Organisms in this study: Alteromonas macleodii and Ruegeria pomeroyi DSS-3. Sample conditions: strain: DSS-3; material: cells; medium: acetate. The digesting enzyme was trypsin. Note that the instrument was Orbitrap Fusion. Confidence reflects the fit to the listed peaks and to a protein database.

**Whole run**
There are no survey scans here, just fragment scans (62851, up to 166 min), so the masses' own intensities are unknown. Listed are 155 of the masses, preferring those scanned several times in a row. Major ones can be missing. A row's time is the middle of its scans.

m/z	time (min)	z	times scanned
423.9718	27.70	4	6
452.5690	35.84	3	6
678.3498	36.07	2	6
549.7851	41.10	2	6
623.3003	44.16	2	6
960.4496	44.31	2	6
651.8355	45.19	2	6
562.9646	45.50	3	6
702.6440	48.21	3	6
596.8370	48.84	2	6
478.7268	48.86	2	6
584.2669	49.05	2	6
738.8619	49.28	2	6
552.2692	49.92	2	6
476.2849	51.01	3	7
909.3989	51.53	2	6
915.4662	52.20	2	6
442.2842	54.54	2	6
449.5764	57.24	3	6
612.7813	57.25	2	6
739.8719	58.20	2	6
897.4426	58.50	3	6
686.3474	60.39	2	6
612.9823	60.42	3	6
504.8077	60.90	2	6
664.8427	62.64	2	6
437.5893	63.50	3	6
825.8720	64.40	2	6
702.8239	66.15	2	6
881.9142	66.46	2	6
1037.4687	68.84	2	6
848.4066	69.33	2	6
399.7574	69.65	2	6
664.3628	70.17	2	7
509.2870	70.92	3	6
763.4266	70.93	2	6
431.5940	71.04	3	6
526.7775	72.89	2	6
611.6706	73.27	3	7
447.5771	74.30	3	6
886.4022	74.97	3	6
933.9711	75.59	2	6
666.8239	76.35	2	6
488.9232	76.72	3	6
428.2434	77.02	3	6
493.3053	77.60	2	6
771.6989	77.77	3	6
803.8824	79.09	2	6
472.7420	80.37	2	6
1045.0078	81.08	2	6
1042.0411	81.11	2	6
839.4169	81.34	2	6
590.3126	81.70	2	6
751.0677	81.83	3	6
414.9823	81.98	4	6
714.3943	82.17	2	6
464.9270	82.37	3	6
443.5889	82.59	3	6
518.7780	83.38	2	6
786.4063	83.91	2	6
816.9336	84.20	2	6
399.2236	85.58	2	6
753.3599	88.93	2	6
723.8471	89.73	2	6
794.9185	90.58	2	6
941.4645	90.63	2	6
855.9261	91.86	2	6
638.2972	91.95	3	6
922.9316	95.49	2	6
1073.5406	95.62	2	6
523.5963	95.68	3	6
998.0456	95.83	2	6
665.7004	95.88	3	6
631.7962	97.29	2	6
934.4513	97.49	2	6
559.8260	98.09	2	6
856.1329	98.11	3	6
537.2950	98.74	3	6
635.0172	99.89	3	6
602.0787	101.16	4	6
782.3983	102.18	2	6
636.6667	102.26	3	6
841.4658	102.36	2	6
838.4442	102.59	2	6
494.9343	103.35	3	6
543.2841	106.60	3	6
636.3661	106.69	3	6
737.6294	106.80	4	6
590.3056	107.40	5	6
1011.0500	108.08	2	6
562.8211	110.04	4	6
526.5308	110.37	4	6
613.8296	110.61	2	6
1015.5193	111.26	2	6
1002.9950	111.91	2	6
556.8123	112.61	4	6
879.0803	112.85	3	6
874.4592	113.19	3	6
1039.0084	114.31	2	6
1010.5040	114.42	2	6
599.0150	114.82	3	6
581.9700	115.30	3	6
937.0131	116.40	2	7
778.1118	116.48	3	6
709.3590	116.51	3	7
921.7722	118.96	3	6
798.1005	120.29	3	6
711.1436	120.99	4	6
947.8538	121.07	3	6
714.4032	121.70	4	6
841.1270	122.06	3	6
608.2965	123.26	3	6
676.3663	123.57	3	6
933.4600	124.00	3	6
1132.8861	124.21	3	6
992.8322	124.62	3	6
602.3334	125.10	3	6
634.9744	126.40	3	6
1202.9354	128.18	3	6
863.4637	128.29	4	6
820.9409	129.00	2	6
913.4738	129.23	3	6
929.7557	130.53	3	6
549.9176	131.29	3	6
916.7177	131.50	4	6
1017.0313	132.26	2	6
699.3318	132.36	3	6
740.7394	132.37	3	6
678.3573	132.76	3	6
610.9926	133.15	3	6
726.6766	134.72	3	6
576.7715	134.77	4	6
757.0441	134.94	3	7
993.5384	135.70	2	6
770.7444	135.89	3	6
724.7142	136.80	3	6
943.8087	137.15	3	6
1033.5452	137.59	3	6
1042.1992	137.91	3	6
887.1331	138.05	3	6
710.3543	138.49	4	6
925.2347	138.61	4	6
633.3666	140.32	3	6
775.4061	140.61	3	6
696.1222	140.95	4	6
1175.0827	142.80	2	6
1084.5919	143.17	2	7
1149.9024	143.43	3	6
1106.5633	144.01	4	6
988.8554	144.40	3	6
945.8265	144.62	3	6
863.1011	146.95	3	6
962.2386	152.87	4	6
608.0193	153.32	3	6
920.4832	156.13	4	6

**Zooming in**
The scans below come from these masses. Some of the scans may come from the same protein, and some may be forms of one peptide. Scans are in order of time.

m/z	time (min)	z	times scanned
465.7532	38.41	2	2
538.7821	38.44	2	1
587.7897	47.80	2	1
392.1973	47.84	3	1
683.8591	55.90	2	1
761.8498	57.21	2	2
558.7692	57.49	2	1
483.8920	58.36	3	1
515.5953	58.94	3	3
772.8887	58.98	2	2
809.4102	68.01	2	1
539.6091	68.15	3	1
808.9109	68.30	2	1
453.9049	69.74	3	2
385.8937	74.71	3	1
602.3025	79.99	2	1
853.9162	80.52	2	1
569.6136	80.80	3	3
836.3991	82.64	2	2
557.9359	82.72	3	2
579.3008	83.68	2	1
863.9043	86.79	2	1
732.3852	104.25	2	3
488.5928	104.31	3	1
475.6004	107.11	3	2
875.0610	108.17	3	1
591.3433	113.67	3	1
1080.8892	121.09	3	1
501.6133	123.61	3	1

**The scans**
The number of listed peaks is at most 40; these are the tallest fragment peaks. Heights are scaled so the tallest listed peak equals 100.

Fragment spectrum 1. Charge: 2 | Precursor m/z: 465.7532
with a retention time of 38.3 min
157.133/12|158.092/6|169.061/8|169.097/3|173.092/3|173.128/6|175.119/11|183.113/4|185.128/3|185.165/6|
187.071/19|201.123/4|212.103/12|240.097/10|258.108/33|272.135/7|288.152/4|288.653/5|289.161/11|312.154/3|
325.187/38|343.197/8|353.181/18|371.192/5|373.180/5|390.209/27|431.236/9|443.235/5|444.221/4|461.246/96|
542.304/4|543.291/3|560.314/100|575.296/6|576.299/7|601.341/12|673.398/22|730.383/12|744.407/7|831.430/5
Marked peaks:
175.119,y1+ +R
289.161,y3+ +GG
390.209,y4+ +T
461.246,y5+ +A
560.314,y6+ +V
673.398,y7+ +I
187.071,b2+ +EG
258.108,b3+ +A
371.192,b4+ +I
158.092,y1-NH3+
272.135,y3-NH3+
373.180,y4-NH3+
443.235,y5-H2O+
444.221,y5-NH3+
542.304,y6-H2O+
543.291,y6-NH3+
169.061,b2-H2O+
240.097,b3-H2O+
353.181,b4-H2O+
343.197,a4+
157.133,int. AI-CO
173.092,int. AT
185.128,int. AI
First choice: EGAIVATGGR (confidence 0.99)
Likely co-fragmented peptide: VTEGLGAGAR, 2+, precursor 465.75. Ions: b2+ 201.123, y5+ 431.236, y7+ 601.341, y8+ 730.383, y9+ 831.430

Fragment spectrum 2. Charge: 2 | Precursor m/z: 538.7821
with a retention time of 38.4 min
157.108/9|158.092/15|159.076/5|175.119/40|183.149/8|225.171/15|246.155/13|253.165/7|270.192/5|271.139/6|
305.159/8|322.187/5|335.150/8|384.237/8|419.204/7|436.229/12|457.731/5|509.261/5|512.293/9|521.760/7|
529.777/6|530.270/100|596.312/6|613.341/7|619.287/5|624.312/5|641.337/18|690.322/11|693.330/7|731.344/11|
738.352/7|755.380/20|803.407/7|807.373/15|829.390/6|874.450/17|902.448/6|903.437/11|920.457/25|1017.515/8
Marked peaks:
175.119,y1+ +R
322.187,y2+ +F
436.229,y3+ +N
693.330,y5+ +QE
807.373,y6+ +N
920.457,y7+ +L
270.192,b2+ +RL
384.237,b3+ +N
512.293,b4+ +Q
641.337,b5+ +E
755.380,b6+ +N
902.448,b7+ +F
157.108,y1-H2O+
158.092,y1-NH3+
305.159,y2-NH3+
419.204,y3-NH3+
903.437,y7-NH3+
253.165,b2-NH3+
624.312,b5-NH3+
738.352,b6-NH3+
613.341,a5+
874.450,a7+
529.777,p-H2O++
530.270,p-NH3++
First choice: RLNQENFR (confidence 0.99)

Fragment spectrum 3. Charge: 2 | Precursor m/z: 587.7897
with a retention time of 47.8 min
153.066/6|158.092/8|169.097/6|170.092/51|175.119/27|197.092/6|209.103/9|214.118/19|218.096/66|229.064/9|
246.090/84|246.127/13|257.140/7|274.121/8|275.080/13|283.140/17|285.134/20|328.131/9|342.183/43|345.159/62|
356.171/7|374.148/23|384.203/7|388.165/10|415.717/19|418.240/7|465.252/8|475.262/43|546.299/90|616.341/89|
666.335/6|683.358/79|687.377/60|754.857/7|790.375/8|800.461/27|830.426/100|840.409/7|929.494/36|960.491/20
Marked peaks:
175.119,y1+ +R
418.240,y4+ +TAA
475.262,y5+ +G
546.299,y6+ +A
683.358,y7+ +H
342.183,y7++
830.426,y8+ +F
415.717,y8++
929.494,y9+ +V
465.252,y9++
246.090,b2+ +NM
345.159,b3+ +V
158.092,y1-NH3+
666.335,y7-NH3+
229.064,b2-NH3+
328.131,b3-NH3+
218.096,a2+
209.103,int. HA
257.140,int. FH-CO
285.134,int. FH
356.171,int. FHA
384.203,int. VFH
First choice: NMVFHAGTAAR (confidence 0.99)

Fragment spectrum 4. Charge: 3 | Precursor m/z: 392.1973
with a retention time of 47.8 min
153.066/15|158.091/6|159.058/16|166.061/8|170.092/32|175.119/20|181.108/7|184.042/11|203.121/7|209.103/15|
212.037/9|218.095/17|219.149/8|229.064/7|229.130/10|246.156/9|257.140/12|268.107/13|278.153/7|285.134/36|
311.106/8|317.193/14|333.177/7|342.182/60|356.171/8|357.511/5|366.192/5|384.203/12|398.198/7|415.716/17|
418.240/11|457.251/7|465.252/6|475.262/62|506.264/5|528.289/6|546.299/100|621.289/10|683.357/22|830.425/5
The same neutral mass as scan 3, in a different charge state and at about the same time. Recurring here: that scan's y4+, y5+, y6+, y7+, y7++, y8+, y8++ and y9++.
Marked peaks:
175.119,y1+ +R
246.156,y2+ +A
317.193,y3+ +A
418.240,y4+ +T
475.262,y5+ +G
546.299,y6+ +A
683.357,y7+ +H
342.182,y7++
830.425,y8+ +F
415.716,y8++
465.252,y9++ +V
158.091,y1-NH3+
229.130,y2-NH3+
457.251,y5-H2O+
528.289,y6-H2O+
333.177,y7-H2O++
229.064,b2-NH3+
218.095,a2+
181.108,int. HA-CO
209.103,int. HA
257.140,int. FH-CO
285.134,int. FH
356.171,int. FHA
384.203,int. VFH
First choice: NMVFHAGTAAR (confidence 0.99)

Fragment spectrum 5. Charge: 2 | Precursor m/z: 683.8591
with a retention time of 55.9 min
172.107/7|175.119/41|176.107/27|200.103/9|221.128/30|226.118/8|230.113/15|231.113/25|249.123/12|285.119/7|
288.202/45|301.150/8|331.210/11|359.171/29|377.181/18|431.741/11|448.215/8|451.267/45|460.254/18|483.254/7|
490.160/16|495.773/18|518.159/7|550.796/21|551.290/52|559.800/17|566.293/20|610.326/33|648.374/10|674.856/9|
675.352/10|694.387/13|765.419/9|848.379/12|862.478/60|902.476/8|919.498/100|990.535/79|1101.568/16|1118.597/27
Marked peaks:
175.119,y1+ +R
288.202,y2+ +I
451.267,y3+ +Y
566.293,y4+ +D
694.387,y5+ +K
765.419,y6+ +A
862.478,y7+ +P
431.741,y7++
919.498,y8+ +G
460.254,y8++
990.535,y9+ +A
495.773,y9++
1118.597,y10+ +Q
559.800,y10++
610.326,y11++ +T
249.123,b2+ +FT
377.181,b3+ +Q
448.215,b4+ +A
902.476,y8-NH3+
1101.568,y10-NH3+
550.796,y10-H2O++
551.290,y10-NH3++
231.113,b2-H2O+
359.171,b3-H2O+
221.128,a2+
674.856,p-H2O++
172.107,int. QA-CO
200.103,int. QA
226.118,int. AGP
230.113,int. TQ
301.150,int. TQA
675.352,p-H2O++ iso1
First choice: FTQAGPAKDYIR (confidence 0.99)

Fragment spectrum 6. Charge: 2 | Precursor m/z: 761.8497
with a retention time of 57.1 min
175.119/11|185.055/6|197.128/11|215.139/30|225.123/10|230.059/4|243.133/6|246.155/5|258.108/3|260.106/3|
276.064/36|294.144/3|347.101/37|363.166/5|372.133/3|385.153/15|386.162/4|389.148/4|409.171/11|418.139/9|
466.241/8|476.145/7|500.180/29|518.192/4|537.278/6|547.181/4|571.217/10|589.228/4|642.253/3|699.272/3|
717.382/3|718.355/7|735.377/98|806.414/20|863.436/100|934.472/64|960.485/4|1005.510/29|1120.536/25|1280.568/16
Marked peaks:
175.119,y1+ +R
246.155,y2+ +A
466.241,y4+ +GY
537.278,y5+ +A
735.377,y7+ +PT
806.414,y8+ +A
863.436,y9+ +G
934.472,y10+ +A
1005.510,y11+ +A
1120.536,y12+ +D
1280.568,y13+ +C(cam)
243.133,b2+ +EI
518.192,b4+ +C(cam)D
589.228,b5+ +A
718.355,y7-NH3+
225.123,b2-H2O+
385.153,b3-H2O+
500.180,b4-H2O+
571.217,b5-H2O+
642.253,b6-H2O+
699.272,b7-H2O+
215.139,a2+
258.108,int. DAA
276.064,int. C(cam)D
347.101,int. C(cam)DA
363.166,int. AGYA
389.148,int. IC(cam)D
418.139,int. C(cam)DAA
First choice: EIC(cam)DAAGAPTAGYAR (confidence 0.99)

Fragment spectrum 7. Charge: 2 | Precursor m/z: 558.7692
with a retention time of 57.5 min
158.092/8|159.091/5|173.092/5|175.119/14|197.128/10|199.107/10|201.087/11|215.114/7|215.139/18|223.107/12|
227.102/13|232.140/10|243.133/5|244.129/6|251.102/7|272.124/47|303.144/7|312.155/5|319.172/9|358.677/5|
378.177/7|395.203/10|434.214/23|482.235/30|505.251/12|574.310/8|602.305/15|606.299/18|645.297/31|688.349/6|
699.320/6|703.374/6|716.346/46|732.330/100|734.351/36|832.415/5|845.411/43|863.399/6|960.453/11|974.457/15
Marked peaks:
175.119,y1+ +R
232.140,y2+ +G
395.203,y3+ +Y
482.235,y4+ +S
645.297,y5+ +Y
732.330,y6+ +S
845.411,y7+ +I
974.457,y8+ +E
272.124,b3+ +AAE
158.092,y1-NH3+
215.114,y2-NH3+
378.177,y3-NH3+
244.129,a3+
173.092,int. AE-CO
201.087,int. AE
215.139,int. EI-CO
223.107,int. SY-CO
243.133,int. EI
251.102,int. SY
First choice: AAEISYSYGR (confidence 0.99)
Likely co-fragmented peptide: YRNPANPEQTWSGR, 3+, precursor 559.27. Ions: y3+ 319.172, b3+ 434.214, y4+ 505.251, b5+ 602.305, y5+ 606.299, b6+ 716.346, y7+ 863.399, y8+ 960.453

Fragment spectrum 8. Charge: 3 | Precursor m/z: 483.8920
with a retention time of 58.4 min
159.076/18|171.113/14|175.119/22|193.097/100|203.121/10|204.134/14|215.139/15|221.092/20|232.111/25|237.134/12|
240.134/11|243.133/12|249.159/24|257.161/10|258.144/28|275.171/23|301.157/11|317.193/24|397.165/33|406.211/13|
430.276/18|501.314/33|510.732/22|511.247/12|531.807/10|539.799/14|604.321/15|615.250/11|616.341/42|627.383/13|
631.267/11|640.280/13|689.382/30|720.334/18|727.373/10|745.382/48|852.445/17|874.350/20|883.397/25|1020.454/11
Marked peaks:
275.171,y2+ +QK
406.211,y3+ +M
720.334,y6+ +AQD
883.397,y7+ +Y
1020.454,y8+ +H
510.732,y8++
640.280,y10++ +C(cam)V
171.113,b2+ +GL
257.161,y2-H2O+
258.144,y2-NH3+
397.165,int. C(cam)VH
First choice: GLC(cam)VHYAQDMQK (confidence 0.99)

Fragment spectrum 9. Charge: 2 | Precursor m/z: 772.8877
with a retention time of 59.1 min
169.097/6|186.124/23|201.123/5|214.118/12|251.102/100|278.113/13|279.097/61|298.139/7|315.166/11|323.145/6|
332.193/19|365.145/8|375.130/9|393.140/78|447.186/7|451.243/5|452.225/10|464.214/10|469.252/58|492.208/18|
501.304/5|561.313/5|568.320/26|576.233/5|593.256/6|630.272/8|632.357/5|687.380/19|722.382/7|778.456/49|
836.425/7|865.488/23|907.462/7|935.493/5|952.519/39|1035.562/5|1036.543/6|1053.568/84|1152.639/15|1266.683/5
Marked peaks:
332.193,y3+ +NAK
469.252,y4+ +H
568.320,y5+ +V
778.456,y7+ +PI
865.488,y8+ +S
952.519,y9+ +S
1053.568,y10+ +T
1152.639,y11+ +V
1266.683,y12+ +N
279.097,b2+ +DY
393.140,b3+ +N
492.208,b4+ +V
593.256,b5+ +T
201.123,y2-NH3+
315.166,y3-NH3+
451.243,y4-H2O+
452.225,y4-NH3+
935.493,y9-NH3+
1035.562,y10-H2O+
1036.543,y10-NH3+
375.130,b3-H2O+
576.233,b5-NH3+
251.102,a2+
365.145,a3+
464.214,a4+
186.124,int. NV-CO
214.118,int. NV
278.113,int. YN
323.145,int. HNA
561.313,int. PIVHN
First choice: DYNVTSSPIVHNAK (confidence 0.99)

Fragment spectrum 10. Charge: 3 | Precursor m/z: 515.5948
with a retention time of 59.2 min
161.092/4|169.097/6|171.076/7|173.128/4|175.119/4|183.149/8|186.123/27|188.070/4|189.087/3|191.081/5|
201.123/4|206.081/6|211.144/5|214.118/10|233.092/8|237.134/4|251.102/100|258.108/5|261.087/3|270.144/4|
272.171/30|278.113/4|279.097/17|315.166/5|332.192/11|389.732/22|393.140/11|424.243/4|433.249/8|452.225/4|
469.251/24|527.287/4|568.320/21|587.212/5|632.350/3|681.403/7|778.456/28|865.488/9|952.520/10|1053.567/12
The same neutral mass as scan 9, in a different charge state and at about the same time. Recurring here: scan 9's b3+, y3+, y4+, y5+, y7+, y8+, y9+ and y10+.
Marked peaks:
332.192,y3+ +NAK
469.251,y4+ +H
568.320,y5+ +V
681.403,y6+ +I
778.456,y7+ +P
389.732,y7++
865.488,y8+ +S
433.249,y8++
952.520,y9+ +S
1053.567,y10+ +T
527.287,y10++
279.097,b2+ +DY
393.140,b3+ +N
201.123,y2-NH3+
315.166,y3-NH3+
452.225,y4-NH3+
424.243,y8-H2O++
261.087,b2-H2O+
251.102,a2+
161.092,int. TS-CO
171.076,int. TS-H2O
183.149,int. PI-CO
186.123,int. NV-CO
189.087,int. TS
211.144,int. PI
214.118,int. NV
237.134,int. VH
278.113,int. YN
632.350,int. PIVHNA
First choice: DYNVTSSPIVHNAK (confidence 0.99)

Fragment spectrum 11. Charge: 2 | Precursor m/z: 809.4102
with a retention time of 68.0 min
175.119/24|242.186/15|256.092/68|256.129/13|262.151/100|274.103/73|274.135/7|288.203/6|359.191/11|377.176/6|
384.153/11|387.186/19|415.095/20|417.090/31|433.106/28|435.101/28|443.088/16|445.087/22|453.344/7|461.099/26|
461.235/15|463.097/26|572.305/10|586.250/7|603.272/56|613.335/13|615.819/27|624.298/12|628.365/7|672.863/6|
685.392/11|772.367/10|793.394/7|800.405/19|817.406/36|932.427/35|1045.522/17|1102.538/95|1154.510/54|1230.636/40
Marked peaks:
175.119,y1+ +R
262.151,y2+ +S
377.176,y3+ +D
603.272,y5+ +PE
817.406,y7+ +TL
932.427,y8+ +D
1045.522,y9+ +L
1102.538,y10+ +G
1230.636,y11+ +K
615.819,y11++
274.103,b3+ +GSE
387.186,b4+ +I
572.305,b6+ +KG
685.392,b7+ +L
800.405,b8+ +D
586.250,y5-NH3+
256.092,b3-H2O+
359.191,a4+
242.186,int. IK
First choice: GSEIKGLDTLPEDSR selected as M+1 (confidence 0.99)

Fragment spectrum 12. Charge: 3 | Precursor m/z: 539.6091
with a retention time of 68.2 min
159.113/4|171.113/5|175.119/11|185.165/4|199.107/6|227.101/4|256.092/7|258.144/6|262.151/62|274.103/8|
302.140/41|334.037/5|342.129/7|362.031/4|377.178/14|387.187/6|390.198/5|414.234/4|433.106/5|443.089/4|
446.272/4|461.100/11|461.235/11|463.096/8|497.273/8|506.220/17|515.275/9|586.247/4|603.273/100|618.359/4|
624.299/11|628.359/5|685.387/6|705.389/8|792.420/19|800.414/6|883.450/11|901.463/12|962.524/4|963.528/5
Marked peaks:
175.119,y1+ +R
262.151,y2+ +S
377.178,y3+ +D
506.220,y4+ +E
603.273,y5+ +P
302.140,y5++
274.103,b3+ +GSE
387.187,b4+ +I
258.144,b5++ +K
685.387,b7+ +GL
800.414,b8+ +D
901.463,b9+ +T
586.247,y5-NH3+
256.092,b3-H2O+
497.273,b5-H2O+
883.450,b9-H2O+
171.113,int. GL
199.107,int. PE-CO
227.101,int. PE
342.129,int. PED
414.234,int. KGLD
First choice: GSEIKGLDTLPEDSR (confidence 0.99)

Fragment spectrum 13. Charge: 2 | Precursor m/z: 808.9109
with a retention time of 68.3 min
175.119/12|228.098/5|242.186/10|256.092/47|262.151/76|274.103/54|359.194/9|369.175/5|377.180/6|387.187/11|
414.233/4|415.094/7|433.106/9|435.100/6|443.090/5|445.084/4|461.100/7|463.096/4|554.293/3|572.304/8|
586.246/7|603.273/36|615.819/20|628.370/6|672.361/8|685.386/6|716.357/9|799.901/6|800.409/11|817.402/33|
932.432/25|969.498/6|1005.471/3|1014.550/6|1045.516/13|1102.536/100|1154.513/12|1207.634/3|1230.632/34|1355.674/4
The same neutral mass as scan 12, in a different charge state and at about the same time. Shared peaks include scan 12's b3+, b4+, b7+, b8+, y1+, y2+, y3+ and y5+.
Marked peaks:
175.119,y1+ +R
262.151,y2+ +S
377.180,y3+ +D
603.273,y5+ +PE
716.357,y6+ +L
817.402,y7+ +T
932.432,y8+ +D
1045.516,y9+ +L
1102.536,y10+ +G
1230.632,y11+ +K
615.819,y11++
672.361,y12++ +I
274.103,b3+ +GSE
387.187,b4+ +I
572.304,b6+ +KG
685.386,b7+ +L
800.409,b8+ +D
1014.550,b10+ +TL
1355.674,b13+ +PED
586.246,y5-NH3+
256.092,b3-H2O+
369.175,b4-H2O+
554.293,b6-H2O+
359.194,a4+
799.901,p-H2O++
242.186,int. IK
414.233,int. KGLD
First choice: GSEIKGLDTLPEDSR (confidence 0.99)

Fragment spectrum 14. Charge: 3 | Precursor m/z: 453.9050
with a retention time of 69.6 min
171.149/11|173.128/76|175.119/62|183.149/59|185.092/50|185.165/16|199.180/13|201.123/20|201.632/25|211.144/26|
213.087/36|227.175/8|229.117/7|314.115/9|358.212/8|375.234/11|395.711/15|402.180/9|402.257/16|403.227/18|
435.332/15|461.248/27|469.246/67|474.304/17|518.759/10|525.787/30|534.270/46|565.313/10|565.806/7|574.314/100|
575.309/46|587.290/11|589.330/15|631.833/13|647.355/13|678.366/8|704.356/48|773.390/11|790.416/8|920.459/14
Marked peaks:
175.119,y1+ +R
402.257,y3+ +AR
201.632,y3++
790.416,y7+
395.711,y7++
469.246,y8++ +F
525.787,y9++ +I
574.314,y10++ +P
631.833,y11++ +D
213.087,b2+ +PD
587.290,y5-NH3+
773.390,y7-NH3+
920.459,y8-NH3+
565.313,y10-H2O++
565.806,y10-NH3++
185.092,a2+
183.149,int. PI-CO
211.144,int. PI
358.212,int. PIF
First choice: PDPIFSVSDARR (confidence 0.99)
Likely co-fragmented peptide: QAMAANQLMVER, 3+, precursor 454.56. Ions: b4+ 402.180, y3+ 403.227, y4+ 534.270, y5+ 647.355

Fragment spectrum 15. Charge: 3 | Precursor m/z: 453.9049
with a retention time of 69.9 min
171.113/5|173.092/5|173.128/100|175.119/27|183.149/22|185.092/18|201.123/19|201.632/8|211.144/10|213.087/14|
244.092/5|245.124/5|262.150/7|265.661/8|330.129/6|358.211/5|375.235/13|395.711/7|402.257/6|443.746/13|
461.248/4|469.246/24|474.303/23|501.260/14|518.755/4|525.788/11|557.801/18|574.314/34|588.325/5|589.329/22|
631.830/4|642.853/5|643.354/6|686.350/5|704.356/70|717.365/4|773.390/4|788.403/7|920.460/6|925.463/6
The same precursor as scan 14 and at about the same time. Recurring here: scan 14's y1+, y3+, y3++, y7++, y8++, y9++, y10++ and y11++.
Marked peaks:
175.119,y1+ +R
402.257,y3+ +AR
201.632,y3++
395.711,y7++
469.246,y8++ +F
525.788,y9++ +I
574.314,y10++ +P
631.830,y11++ +D
213.087,b2+ +PD
773.390,y7-NH3+
920.460,y8-NH3+
185.092,a2+
358.211,int. PIF
First choice: PDPIFSVSDARR (confidence 0.99)

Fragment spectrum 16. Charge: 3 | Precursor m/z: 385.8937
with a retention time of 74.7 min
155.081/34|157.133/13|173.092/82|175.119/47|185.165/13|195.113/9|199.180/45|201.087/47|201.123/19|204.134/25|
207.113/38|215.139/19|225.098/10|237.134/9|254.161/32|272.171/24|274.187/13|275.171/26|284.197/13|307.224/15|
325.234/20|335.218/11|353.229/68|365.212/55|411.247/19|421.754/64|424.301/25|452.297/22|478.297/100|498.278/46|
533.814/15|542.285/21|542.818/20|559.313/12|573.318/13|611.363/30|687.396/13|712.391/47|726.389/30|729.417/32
Marked peaks:
175.119,y1+ +R
272.171,y2+ +P
559.313,y4+ +MR
729.417,y6+ +GI
365.212,y6++
421.754,y7++ +I
478.297,y8++ +L
542.818,y9++ +E
201.087,b2+ +AE
254.161,y2-H2O+
411.247,y3-NH3+
542.285,y4-NH3+
712.391,y6-NH3+
533.814,y9-H2O++
173.092,a2+
284.197,int. LIG
First choice: AELIGIMRPR (confidence 0.99)

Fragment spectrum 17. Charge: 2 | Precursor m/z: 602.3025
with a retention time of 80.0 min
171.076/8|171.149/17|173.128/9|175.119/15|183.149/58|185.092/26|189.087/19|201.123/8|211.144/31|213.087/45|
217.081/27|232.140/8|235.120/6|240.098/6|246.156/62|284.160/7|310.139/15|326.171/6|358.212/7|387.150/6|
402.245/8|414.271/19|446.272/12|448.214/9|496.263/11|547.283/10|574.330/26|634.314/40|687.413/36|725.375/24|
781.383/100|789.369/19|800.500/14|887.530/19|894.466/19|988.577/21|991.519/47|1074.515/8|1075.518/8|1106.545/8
Against scan 15, the neutral mass is about 156.10 Da lighter. Recurring here: scan 15's b2+ and y1+. Shifted by that mass, divided by the ion's charge: scan 15's y3+ to 246.156 (y2+ here), y10++ to 496.263 (y9++ here).
Marked peaks:
175.119,y1+ +R
246.156,y2+ +A
448.214,y4+ +SD
547.283,y5+ +V
634.314,y6+ +S
781.383,y7+ +F
894.466,y8+ +I
991.519,y9+ +P
496.263,y9++
1106.545,y10+ +D
213.087,b2+ +PD
310.139,b3+ +P
185.092,a2+
183.149,int. PI-CO
211.144,int. PI
326.171,int. DPI
358.212,int. PIF
First choice: PDPIFSVSDAR (confidence 0.99)
Likely co-fragmented peptide: SETSLIQTIGR, 2+, precursor 602.83. Ions: b2+ 217.081, y2+ 232.140, y4+ 446.272, y5+ 574.330, y6+ 687.413, y7+ 800.500, y8+ 887.530, y9+ 988.577

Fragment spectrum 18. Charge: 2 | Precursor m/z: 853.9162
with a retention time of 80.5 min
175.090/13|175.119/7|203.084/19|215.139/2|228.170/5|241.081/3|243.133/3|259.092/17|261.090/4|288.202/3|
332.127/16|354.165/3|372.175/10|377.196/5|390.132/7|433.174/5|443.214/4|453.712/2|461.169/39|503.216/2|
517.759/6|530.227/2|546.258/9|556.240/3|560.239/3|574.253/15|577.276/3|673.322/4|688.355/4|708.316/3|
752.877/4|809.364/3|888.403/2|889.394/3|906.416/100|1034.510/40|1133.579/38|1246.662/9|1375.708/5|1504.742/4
Marked peaks:
175.119,y1+ +R
377.196,y3+ +MA
577.276,y5+ +AE
708.316,y6+ +M
809.364,y7+ +T
906.416,y8+ +P
453.712,y8++
1034.510,y9+ +K
517.759,y9++
1133.579,y10+ +V
1246.662,y11+ +I
1375.708,y12+ +E
688.355,y12++
1504.742,y13+ +E
752.877,y13++
203.084,b2+ +AM
332.127,b3+ +E
461.169,b4+ +E
574.253,b5+ +I
673.322,b6+ +V
888.403,y8-H2O+
889.394,y8-NH3+
556.240,b5-H2O+
175.090,a2+
433.174,a4+
546.258,a5+
215.139,int. EI-CO
228.170,int. VK
241.081,int. EE-H2O
243.133,int. EI
259.092,int. EE
261.090,int. ME
354.165,int. EEI-H2O
372.175,int. EEI
390.132,int. MEE
503.216,int. MEEI
530.227,int. PTMAE
First choice: AMEEIVKPTMAEMAR (confidence 0.99)

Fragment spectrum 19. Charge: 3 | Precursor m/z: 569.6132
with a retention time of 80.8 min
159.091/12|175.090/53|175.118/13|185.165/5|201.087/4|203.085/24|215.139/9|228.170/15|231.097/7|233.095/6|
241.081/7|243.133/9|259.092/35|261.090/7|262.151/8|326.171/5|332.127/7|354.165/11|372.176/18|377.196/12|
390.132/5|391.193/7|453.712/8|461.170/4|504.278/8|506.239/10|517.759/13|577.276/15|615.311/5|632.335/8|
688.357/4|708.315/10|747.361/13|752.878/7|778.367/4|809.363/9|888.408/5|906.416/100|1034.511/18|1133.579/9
Same neutral mass as scan 18, in a different charge state and at about the same time. Recurring here: scan 18's y7+, y8+, y8++, y9+, y9++, y10+, y12++ and y13++.
Marked peaks:
175.118,y1+ +R
377.196,y3+ +MA
506.239,y4+ +E
577.276,y5+ +A
708.315,y6+ +M
809.363,y7+ +T
906.416,y8+ +P
453.712,y8++
1034.511,y9+ +K
517.759,y9++
1133.579,y10+ +V
688.357,y12++ +EI
752.878,y13++ +E
203.085,b2+ +AM
332.127,b3+ +E
461.170,b4+ +E
888.408,y8-H2O+
175.090,a2+
201.087,int. AE
215.139,int. EI-CO
228.170,int. VK
231.097,int. EE-CO
233.095,int. TM
241.081,int. EE-H2O
243.133,int. EI
259.092,int. EE
261.090,int. ME
354.165,int. EEI-H2O
372.176,int. EEI
390.132,int. MEE
First choice: AMEEIVKPTMAEMAR (confidence 0.99)

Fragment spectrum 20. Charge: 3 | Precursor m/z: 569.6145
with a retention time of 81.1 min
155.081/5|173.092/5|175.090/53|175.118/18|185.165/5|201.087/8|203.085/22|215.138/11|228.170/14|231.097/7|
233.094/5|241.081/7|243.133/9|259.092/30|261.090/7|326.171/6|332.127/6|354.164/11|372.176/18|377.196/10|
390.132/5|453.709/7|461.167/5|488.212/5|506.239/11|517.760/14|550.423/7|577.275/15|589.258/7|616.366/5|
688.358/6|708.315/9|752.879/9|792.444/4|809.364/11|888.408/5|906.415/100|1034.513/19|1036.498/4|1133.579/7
Same neutral mass as scan 18, at another charge. Shared peaks include that scan's y7+, y8+, y8++, y9+, y9++, y10+, y12++ and y13++.
Marked peaks:
175.118,y1+ +R
377.196,y3+ +MA
506.239,y4+ +E
577.275,y5+ +A
708.315,y6+ +M
809.364,y7+ +T
906.415,y8+ +P
453.709,y8++
1034.513,y9+ +K
517.760,y9++
1133.579,y10+ +V
688.358,y12++ +EI
752.879,y13++ +E
203.085,b2+ +AM
332.127,b3+ +E
461.167,b4+ +E
888.408,y8-H2O+
175.090,a2+
173.092,int. AE-CO
201.087,int. AE
215.138,int. EI-CO
228.170,int. VK
231.097,int. EE-CO
233.094,int. TM
241.081,int. EE-H2O
243.133,int. EI
259.092,int. EE
261.090,int. ME
354.164,int. EEI-H2O
372.176,int. EEI
390.132,int. MEE
First choice: AMEEIVKPTMAEMAR (confidence 0.99)

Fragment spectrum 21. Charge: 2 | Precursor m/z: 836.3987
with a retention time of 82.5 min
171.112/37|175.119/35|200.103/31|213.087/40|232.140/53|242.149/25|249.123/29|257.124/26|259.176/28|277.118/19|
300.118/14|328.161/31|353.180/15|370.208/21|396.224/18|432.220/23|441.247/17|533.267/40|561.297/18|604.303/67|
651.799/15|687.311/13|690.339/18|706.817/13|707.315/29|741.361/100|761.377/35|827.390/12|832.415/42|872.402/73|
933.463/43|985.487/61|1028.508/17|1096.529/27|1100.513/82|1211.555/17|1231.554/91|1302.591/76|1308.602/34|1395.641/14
Marked peaks:
175.119,y1+ +R
232.140,y2+ +G
432.220,y4+ +AE
533.267,y5+ +T
604.303,y6+ +A
741.361,y7+ +H
872.402,y8+ +M
985.487,y9+ +L
1100.513,y10+ +D
1231.554,y11+ +M
1302.591,y12+ +A
651.799,y12++
171.112,b2+ +LG
242.149,b3+ +A
370.208,b4+ +Q
441.247,b5+ +A
687.311,b7+ +MD
706.817,y13-H2O++
707.315,y13-NH3++
353.180,b4-NH3+
827.390,p-H2O++
200.103,int. AQ
257.124,int. GAQ
328.161,int. GAQA
First choice: LGAQAMDLMHATAEGR (confidence 0.99)
Likely co-fragmented peptide: EFSPDYTAAETGLDR, 2+, precursor 836.38. Ions: b2+ 277.118, y5+ 561.297, y6+ 690.339, y7+ 761.377, y8+ 832.415, y9+ 933.463, y10+ 1096.529, y11+ 1211.555, y12+ 1308.602, y13+ 1395.641

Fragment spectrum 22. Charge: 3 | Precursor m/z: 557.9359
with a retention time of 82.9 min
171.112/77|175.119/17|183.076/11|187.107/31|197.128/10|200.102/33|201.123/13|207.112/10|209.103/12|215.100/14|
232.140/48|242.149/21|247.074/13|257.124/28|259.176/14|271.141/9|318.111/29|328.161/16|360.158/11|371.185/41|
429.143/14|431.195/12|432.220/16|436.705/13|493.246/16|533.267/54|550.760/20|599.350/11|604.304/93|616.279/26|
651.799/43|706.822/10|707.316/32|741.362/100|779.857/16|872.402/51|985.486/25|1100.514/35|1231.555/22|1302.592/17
Same neutral mass as scan 21, at another charge and at about the same time. Shared peaks include scan 21's y6+, y7+, y8+, y9+, y10+, y11+, y12+ and y12++.
Marked peaks:
175.119,y1+ +R
232.140,y2+ +G
432.220,y4+ +AE
533.267,y5+ +T
604.304,y6+ +A
741.362,y7+ +H
371.185,y7++
872.402,y8+ +M
436.705,y8++
985.486,y9+ +L
493.246,y9++
1100.514,y10+ +D
550.760,y10++
1231.555,y11+ +M
616.279,y11++
1302.592,y12+ +A
651.799,y12++
779.857,y15++ +GAQ
171.112,b2+ +LG
242.149,b3+ +A
706.822,y13-H2O++
707.316,y13-NH3++
200.102,int. AQ
209.103,int. HA
247.074,int. MD
257.124,int. GAQ
271.141,int. AQA
318.111,int. AMD
328.161,int. GAQA
360.158,int. MDL
431.195,int. AMDL
First choice: LGAQAMDLMHATAEGR (confidence 0.99)

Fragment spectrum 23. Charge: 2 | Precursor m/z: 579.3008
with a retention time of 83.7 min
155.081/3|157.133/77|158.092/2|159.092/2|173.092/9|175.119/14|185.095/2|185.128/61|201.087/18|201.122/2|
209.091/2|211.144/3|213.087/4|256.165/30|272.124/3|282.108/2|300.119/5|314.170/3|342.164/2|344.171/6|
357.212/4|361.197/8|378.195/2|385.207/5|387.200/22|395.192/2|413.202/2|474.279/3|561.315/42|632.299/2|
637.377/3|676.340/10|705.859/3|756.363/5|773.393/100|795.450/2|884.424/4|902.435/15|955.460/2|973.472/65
Marked peaks:
175.119,y1+ +R
361.197,y2+ +W
474.279,y3+ +I
561.315,y4+ +S
676.340,y5+ +D
773.393,y6+ +P
387.200,y6++
902.435,y7+ +E
973.472,y8+ +A
185.128,b2+ +AI
256.165,b3+ +A
385.207,b4+ +E
158.092,y1-NH3+
344.171,y2-NH3+
756.363,y6-NH3+
378.195,y6-H2O++
884.424,y7-H2O+
955.460,y8-H2O+
157.133,a2+
357.212,a4+
173.092,int. AE-CO
201.087,int. AE
201.122,int. SI
213.087,int. PD
282.108,int. PDS-H2O
300.119,int. PDS
314.170,int. IAE
413.202,int. PDSI
159.092,immonium W
First choice: AIAEPDSIWR (confidence 0.99)

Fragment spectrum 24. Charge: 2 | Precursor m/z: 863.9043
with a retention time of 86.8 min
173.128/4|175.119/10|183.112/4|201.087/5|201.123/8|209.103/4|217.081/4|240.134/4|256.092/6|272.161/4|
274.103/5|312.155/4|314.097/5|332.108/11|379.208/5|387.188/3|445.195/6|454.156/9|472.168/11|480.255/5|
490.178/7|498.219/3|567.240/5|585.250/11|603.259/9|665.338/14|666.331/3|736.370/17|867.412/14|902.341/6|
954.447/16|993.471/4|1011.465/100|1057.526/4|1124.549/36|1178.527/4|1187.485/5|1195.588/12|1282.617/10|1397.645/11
Marked peaks:
175.119,y1+ +R
379.208,y3+ +GF
480.255,y4+ +T
665.338,y6+ +GQ
736.370,y7+ +A
867.412,y8+ +M
954.447,y9+ +S
1011.465,y10+ +G
1124.549,y11+ +I
1195.588,y12+ +A
1282.617,y13+ +S
1397.645,y14+ +D
201.123,b2+ +LS
445.195,b4+ +ED
603.259,b6+ +SA
183.112,b2-H2O+
312.155,b3-H2O+
585.250,b6-H2O+
173.128,a2+
217.081,int. SE
256.092,int. DSA-H2O
272.161,int. SAI
274.103,int. DSA
314.097,int. SED-H2O
332.108,int. SED
387.188,int. DSAI
First choice: LSEDSAIGSMAGQTGFR (confidence 0.99)

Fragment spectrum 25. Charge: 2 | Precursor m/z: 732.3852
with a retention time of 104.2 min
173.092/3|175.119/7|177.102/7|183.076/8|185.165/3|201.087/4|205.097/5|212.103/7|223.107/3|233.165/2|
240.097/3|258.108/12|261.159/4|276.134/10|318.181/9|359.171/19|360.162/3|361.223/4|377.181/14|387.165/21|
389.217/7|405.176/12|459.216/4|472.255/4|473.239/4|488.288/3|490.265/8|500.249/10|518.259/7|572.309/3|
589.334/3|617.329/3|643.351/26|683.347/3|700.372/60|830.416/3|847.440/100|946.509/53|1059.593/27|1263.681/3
Marked peaks:
175.119,y1+ +R
643.351,y7+
700.372,y8+ +G
847.440,y9+ +F
946.509,y10+ +V
1059.593,y11+ +L
1263.681,y13+ +GF
201.087,b2+ +EA
258.108,b3+ +G
405.176,b4+ +F
518.259,b5+ +L
617.329,b6+ +V
683.347,y8-NH3+
830.416,y9-NH3+
183.076,b2-H2O+
240.097,b3-H2O+
387.165,b4-H2O+
500.249,b5-H2O+
173.092,a2+
377.181,a4+
490.265,a5+
589.334,a6+
177.102,int. GF-CO
205.097,int. GF
233.165,int. FL-CO
261.159,int. FL
276.134,int. AGF
318.181,int. GFL
389.217,int. AGFL
First choice: EAGFLVFGPSAAAAR (confidence 0.99)

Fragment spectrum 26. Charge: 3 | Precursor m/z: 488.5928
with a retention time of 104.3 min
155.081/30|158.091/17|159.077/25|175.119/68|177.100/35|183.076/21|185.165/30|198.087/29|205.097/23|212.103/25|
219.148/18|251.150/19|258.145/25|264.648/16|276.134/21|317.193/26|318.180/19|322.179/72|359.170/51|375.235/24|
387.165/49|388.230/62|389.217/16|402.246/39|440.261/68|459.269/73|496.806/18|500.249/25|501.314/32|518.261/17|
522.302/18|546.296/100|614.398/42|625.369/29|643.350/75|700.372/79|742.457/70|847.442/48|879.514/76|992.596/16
Same neutral mass as scan 25, in a different charge state and at about the same time. Recurring here: scan 25's b5+, y1+, y7+, y8+ and y9+.
Marked peaks:
175.119,y1+ +R
317.193,y3+ +AA
388.230,y4+ +A
459.269,y5+ +A
546.296,y6+ +S
643.350,y7+ +P
322.179,y7++
700.372,y8+ +G
847.442,y9+ +F
518.261,b5+
158.091,y1-NH3+
264.648,y6-H2O++
183.076,b2-H2O+
387.165,b4-H2O+
500.249,b5-H2O+
155.081,int. GP
159.077,int. SA
177.100,int. GF-CO
205.097,int. GF
276.134,int. AGF
318.180,int. GFL
389.217,int. AGFL
First choice: EAGFLVFGPSAAAAR (confidence 0.99)

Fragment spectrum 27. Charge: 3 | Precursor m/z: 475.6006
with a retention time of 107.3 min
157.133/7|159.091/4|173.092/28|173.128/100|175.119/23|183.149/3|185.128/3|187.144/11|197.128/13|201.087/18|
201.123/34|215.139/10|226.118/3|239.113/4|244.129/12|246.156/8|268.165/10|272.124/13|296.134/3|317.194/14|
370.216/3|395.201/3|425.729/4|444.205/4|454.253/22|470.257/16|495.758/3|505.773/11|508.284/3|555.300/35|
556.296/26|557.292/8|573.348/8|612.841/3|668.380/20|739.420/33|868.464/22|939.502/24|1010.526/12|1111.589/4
Marked peaks:
175.119,y1+ +R
246.156,y2+ +A
317.194,y3+ +A
454.253,y4+ +H
555.300,y5+ +T
668.380,y6+ +L
739.420,y7+ +A
370.216,y7++
868.464,y8+ +E
939.502,y9+ +A
470.257,y9++
505.773,y10++ +A
1111.589,y11+ +T
556.296,y11++
612.841,y12++ +I
201.123,b2+ +SL
425.729,y8-H2O++
173.128,a2+
157.133,int. AL-CO
173.092,int. TA
185.128,int. AL
187.144,int. IT-CO
197.128,int. IT-H2O
201.087,int. AE
215.139,int. IT
226.118,int. TAA-H2O
239.113,int. TH
244.129,int. TAA
272.124,int. AAE
First choice: SLITAAEALTHAAR (confidence 0.99)

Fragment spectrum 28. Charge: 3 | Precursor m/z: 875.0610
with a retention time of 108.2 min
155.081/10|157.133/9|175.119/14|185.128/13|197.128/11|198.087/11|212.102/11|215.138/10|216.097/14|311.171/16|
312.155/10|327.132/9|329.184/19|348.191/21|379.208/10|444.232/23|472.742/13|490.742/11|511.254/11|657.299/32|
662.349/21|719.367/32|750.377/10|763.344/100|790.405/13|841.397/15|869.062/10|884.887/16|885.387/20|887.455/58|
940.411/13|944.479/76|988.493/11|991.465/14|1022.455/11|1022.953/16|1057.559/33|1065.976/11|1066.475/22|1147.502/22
Marked peaks:
175.119,y1+ +R
379.208,y3+ +FG
490.742,y8++
657.299,y11++ +AFD
763.344,y13++ +PD
884.887,y16++ +GAD
1022.455,y18++ +FQ
1065.976,y19++ +S
1147.502,y20++ +Y
216.097,b2+ +QS
329.184,b3+ +I
940.411,y17-NH3++
198.087,b2-H2O+
311.171,b3-H2O+
312.155,b3-NH3+
869.062,p-NH3+++
511.254,int. IYSF
885.387,y16++ iso1
1022.953,y18++ iso1
1066.475,y19++ iso1
First choice: QSIYSFQGADPDAFDRMQGEFGR selected as M+1 (confidence 0.90)

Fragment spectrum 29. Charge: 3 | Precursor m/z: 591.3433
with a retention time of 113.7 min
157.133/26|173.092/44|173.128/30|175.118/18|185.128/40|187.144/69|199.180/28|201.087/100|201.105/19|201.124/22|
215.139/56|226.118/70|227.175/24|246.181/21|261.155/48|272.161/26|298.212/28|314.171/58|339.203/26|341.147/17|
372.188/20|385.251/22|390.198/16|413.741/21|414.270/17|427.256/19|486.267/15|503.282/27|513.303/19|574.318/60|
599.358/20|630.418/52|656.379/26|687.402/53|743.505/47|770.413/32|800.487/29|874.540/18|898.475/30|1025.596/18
Marked peaks:
246.181,y2+ +VK
630.418,y6+
743.505,y7+ +I
874.540,y8+ +M
486.267,b4+
599.358,b5+ +L
656.379,b6+ +G
770.413,b7+ +N
898.475,b8+ +Q
First choice: LRDTLGNQMISALLVK (confidence 0.99)
Likely co-fragmented peptide: AEILAMDPQIIALENK, 3+, precursor 590.32. Ions: b2+ 201.087, y2+ 261.155, b3+ 314.171, y3+ 390.198, b4+ 427.256, y4+ 503.282, y5+ 574.318, y6+ 687.402, y7+ 800.487, y9+ 1025.596

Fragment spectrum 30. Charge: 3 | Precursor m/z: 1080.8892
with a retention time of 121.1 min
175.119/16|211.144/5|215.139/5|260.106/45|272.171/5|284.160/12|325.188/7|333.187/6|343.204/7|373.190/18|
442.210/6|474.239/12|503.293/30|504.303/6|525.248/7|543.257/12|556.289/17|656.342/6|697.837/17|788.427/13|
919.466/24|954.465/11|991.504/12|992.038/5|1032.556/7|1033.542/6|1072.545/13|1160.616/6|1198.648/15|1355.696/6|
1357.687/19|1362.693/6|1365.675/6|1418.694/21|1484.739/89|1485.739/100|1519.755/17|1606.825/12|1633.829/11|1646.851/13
Marked peaks:
175.119,y1+ +R
333.187,y3+ +AS
503.293,y5+ +GL
788.427,y8+ +GLD
919.466,y9+ +M
1032.556,y10+ +I
1160.616,y11+ +Q
1418.694,y15+
1519.755,y16+ +T
954.465,b9+
697.837,b13++
1606.825,b15+ +IV
373.190,int. QIM
First choice: LDAAGFEHLPSQQIVLTGGGSQIMGLDGLASR selected as M+2 (confidence 0.90)

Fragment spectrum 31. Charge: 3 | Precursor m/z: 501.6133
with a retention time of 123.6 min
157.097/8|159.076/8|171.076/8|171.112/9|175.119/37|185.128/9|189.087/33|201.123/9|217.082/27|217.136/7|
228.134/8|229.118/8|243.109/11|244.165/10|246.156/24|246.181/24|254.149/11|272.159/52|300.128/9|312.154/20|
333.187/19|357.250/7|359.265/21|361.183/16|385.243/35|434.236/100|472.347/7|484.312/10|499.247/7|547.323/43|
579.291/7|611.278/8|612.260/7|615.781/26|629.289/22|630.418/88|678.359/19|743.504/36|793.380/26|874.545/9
Relative to scan 29, this peptide measures about 269.19 Da lighter. Recurring here: that scan's y2+, y6+, y7+ and y8+. Shifted by that mass: scan 29's b4+ to 217.082 (b2+ here), b8+ to 629.289 (b6+ here).
Marked peaks:
246.181,y2+ +VK
359.265,y3+ +L
472.347,y4+ +L
630.418,y6+ +SA
743.504,y7+ +I
874.545,y8+ +M
217.082,b2+ +DT
629.289,b6+
312.154,b3-H2O+
611.278,b6-H2O+
612.260,b6-NH3+
189.087,a2+
254.149,int. TLG-H2O
272.159,int. TLG
300.128,int. GNQ
385.243,int. ISAL
First choice: DTLGNQMISALLVK (confidence 0.99)
Likely co-fragmented peptide: VAGVEAALDMITTGR, 3+, precursor 501.93. Ions: b2+ 171.112, y1+ 175.119, b3+ 228.134, y3+ 333.187, y4+ 434.236, y5+ 547.323, y6+ 678.359

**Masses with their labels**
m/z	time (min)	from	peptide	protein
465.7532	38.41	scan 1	EGAIVATGGR	purD
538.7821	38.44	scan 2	RLNQENFR	Lipoprotein, putative (Q5LUA1)
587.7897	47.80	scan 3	NMVFHAGTAAR	purD
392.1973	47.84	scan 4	NMVFHAGTAAR	purD
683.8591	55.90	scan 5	FTQAGPAKDYIR	purD
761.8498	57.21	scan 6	EIC(cam)DAAGAPTAGYAR	purD
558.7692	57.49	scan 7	AAEISYSYGR	Lipoprotein, putative (Q5LUA1)
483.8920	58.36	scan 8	GLC(cam)VHYAQDMQK	Lipoprotein, putative (Q5LUA1)
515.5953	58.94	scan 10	DYNVTSSPIVHNAK	Lipoprotein, putative (Q5LUA1)
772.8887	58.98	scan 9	DYNVTSSPIVHNAK	Lipoprotein, putative (Q5LUA1)
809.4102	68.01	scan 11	GSEIKGLDTLPEDSR selected as M+1	purD
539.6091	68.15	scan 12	GSEIKGLDTLPEDSR	purD
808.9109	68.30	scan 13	GSEIKGLDTLPEDSR	purD
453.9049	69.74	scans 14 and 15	PDPIFSVSDARR	OmpR/PhoB-type domain-containing protein (Q5LMV8)
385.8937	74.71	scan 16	AELIGIMRPR	ftsA
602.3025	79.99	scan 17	PDPIFSVSDAR	OmpR/PhoB-type domain-containing protein (Q5LMV8)
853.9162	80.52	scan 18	AMEEIVKPTMAEMAR	purD
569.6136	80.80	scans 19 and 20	AMEEIVKPTMAEMAR	purD
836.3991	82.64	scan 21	LGAQAMDLMHATAEGR	purD
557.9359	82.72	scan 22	LGAQAMDLMHATAEGR	purD
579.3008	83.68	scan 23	AIAEPDSIWR	Lipoprotein, putative (Q5LUA1)
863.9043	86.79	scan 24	LSEDSAIGSMAGQTGFR	ftsA
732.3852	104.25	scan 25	EAGFLVFGPSAAAAR	purD
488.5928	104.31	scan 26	EAGFLVFGPSAAAAR	purD
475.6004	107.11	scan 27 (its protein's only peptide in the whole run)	SLITAAEALTHAAR	DinB family protein (Q5LND0) (rests on one peptide)
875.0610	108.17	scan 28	QSIYSFQGADPDAFDRMQGEFGR selected as M+1	-
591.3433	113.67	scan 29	LRDTLGNQMISALLVK	OmpR/PhoB-type domain-containing protein (Q5LMV8)
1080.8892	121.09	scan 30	LDAAGFEHLPSQQIVLTGGGSQIMGLDGLASR selected as M+2	ftsA
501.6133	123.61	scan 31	DTLGNQMISALLVK	OmpR/PhoB-type domain-containing protein (Q5LMV8)

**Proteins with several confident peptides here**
- Scans 1, 3, 4, 5, 6, 11, 12, 13, 18, 19, 20, 21, 22, 25 and 26: 8 peptides of Phosphoribosylamine--glycine ligase (purD, Q5LTR8). These scans cover residues 84-98, 108-134, 244-258, 299-314 and 344-379 of its 420 residues.
- Scans 2, 7, 8, 9, 10 and 23: 5 peptides of Lipoprotein, putative (SPO1154, Q5LUA1). These scans cover residues 52-61, 66-79, 88-107 and 114-123 of its 186 residues.
- Scans 14, 15, 17, 29 and 31: 4 peptides of OmpR/PhoB-type domain-containing protein (SPO3454, Q5LMV8). These scans cover residues 2-13 and 199-214 of its 233 residues.
- Scans 16, 24 and 30: 3 peptides of Cell division protein FtsA (ftsA, Q5LU55). These scans cover residues 48-64, 324-333 and 345-376 of its 445 residues.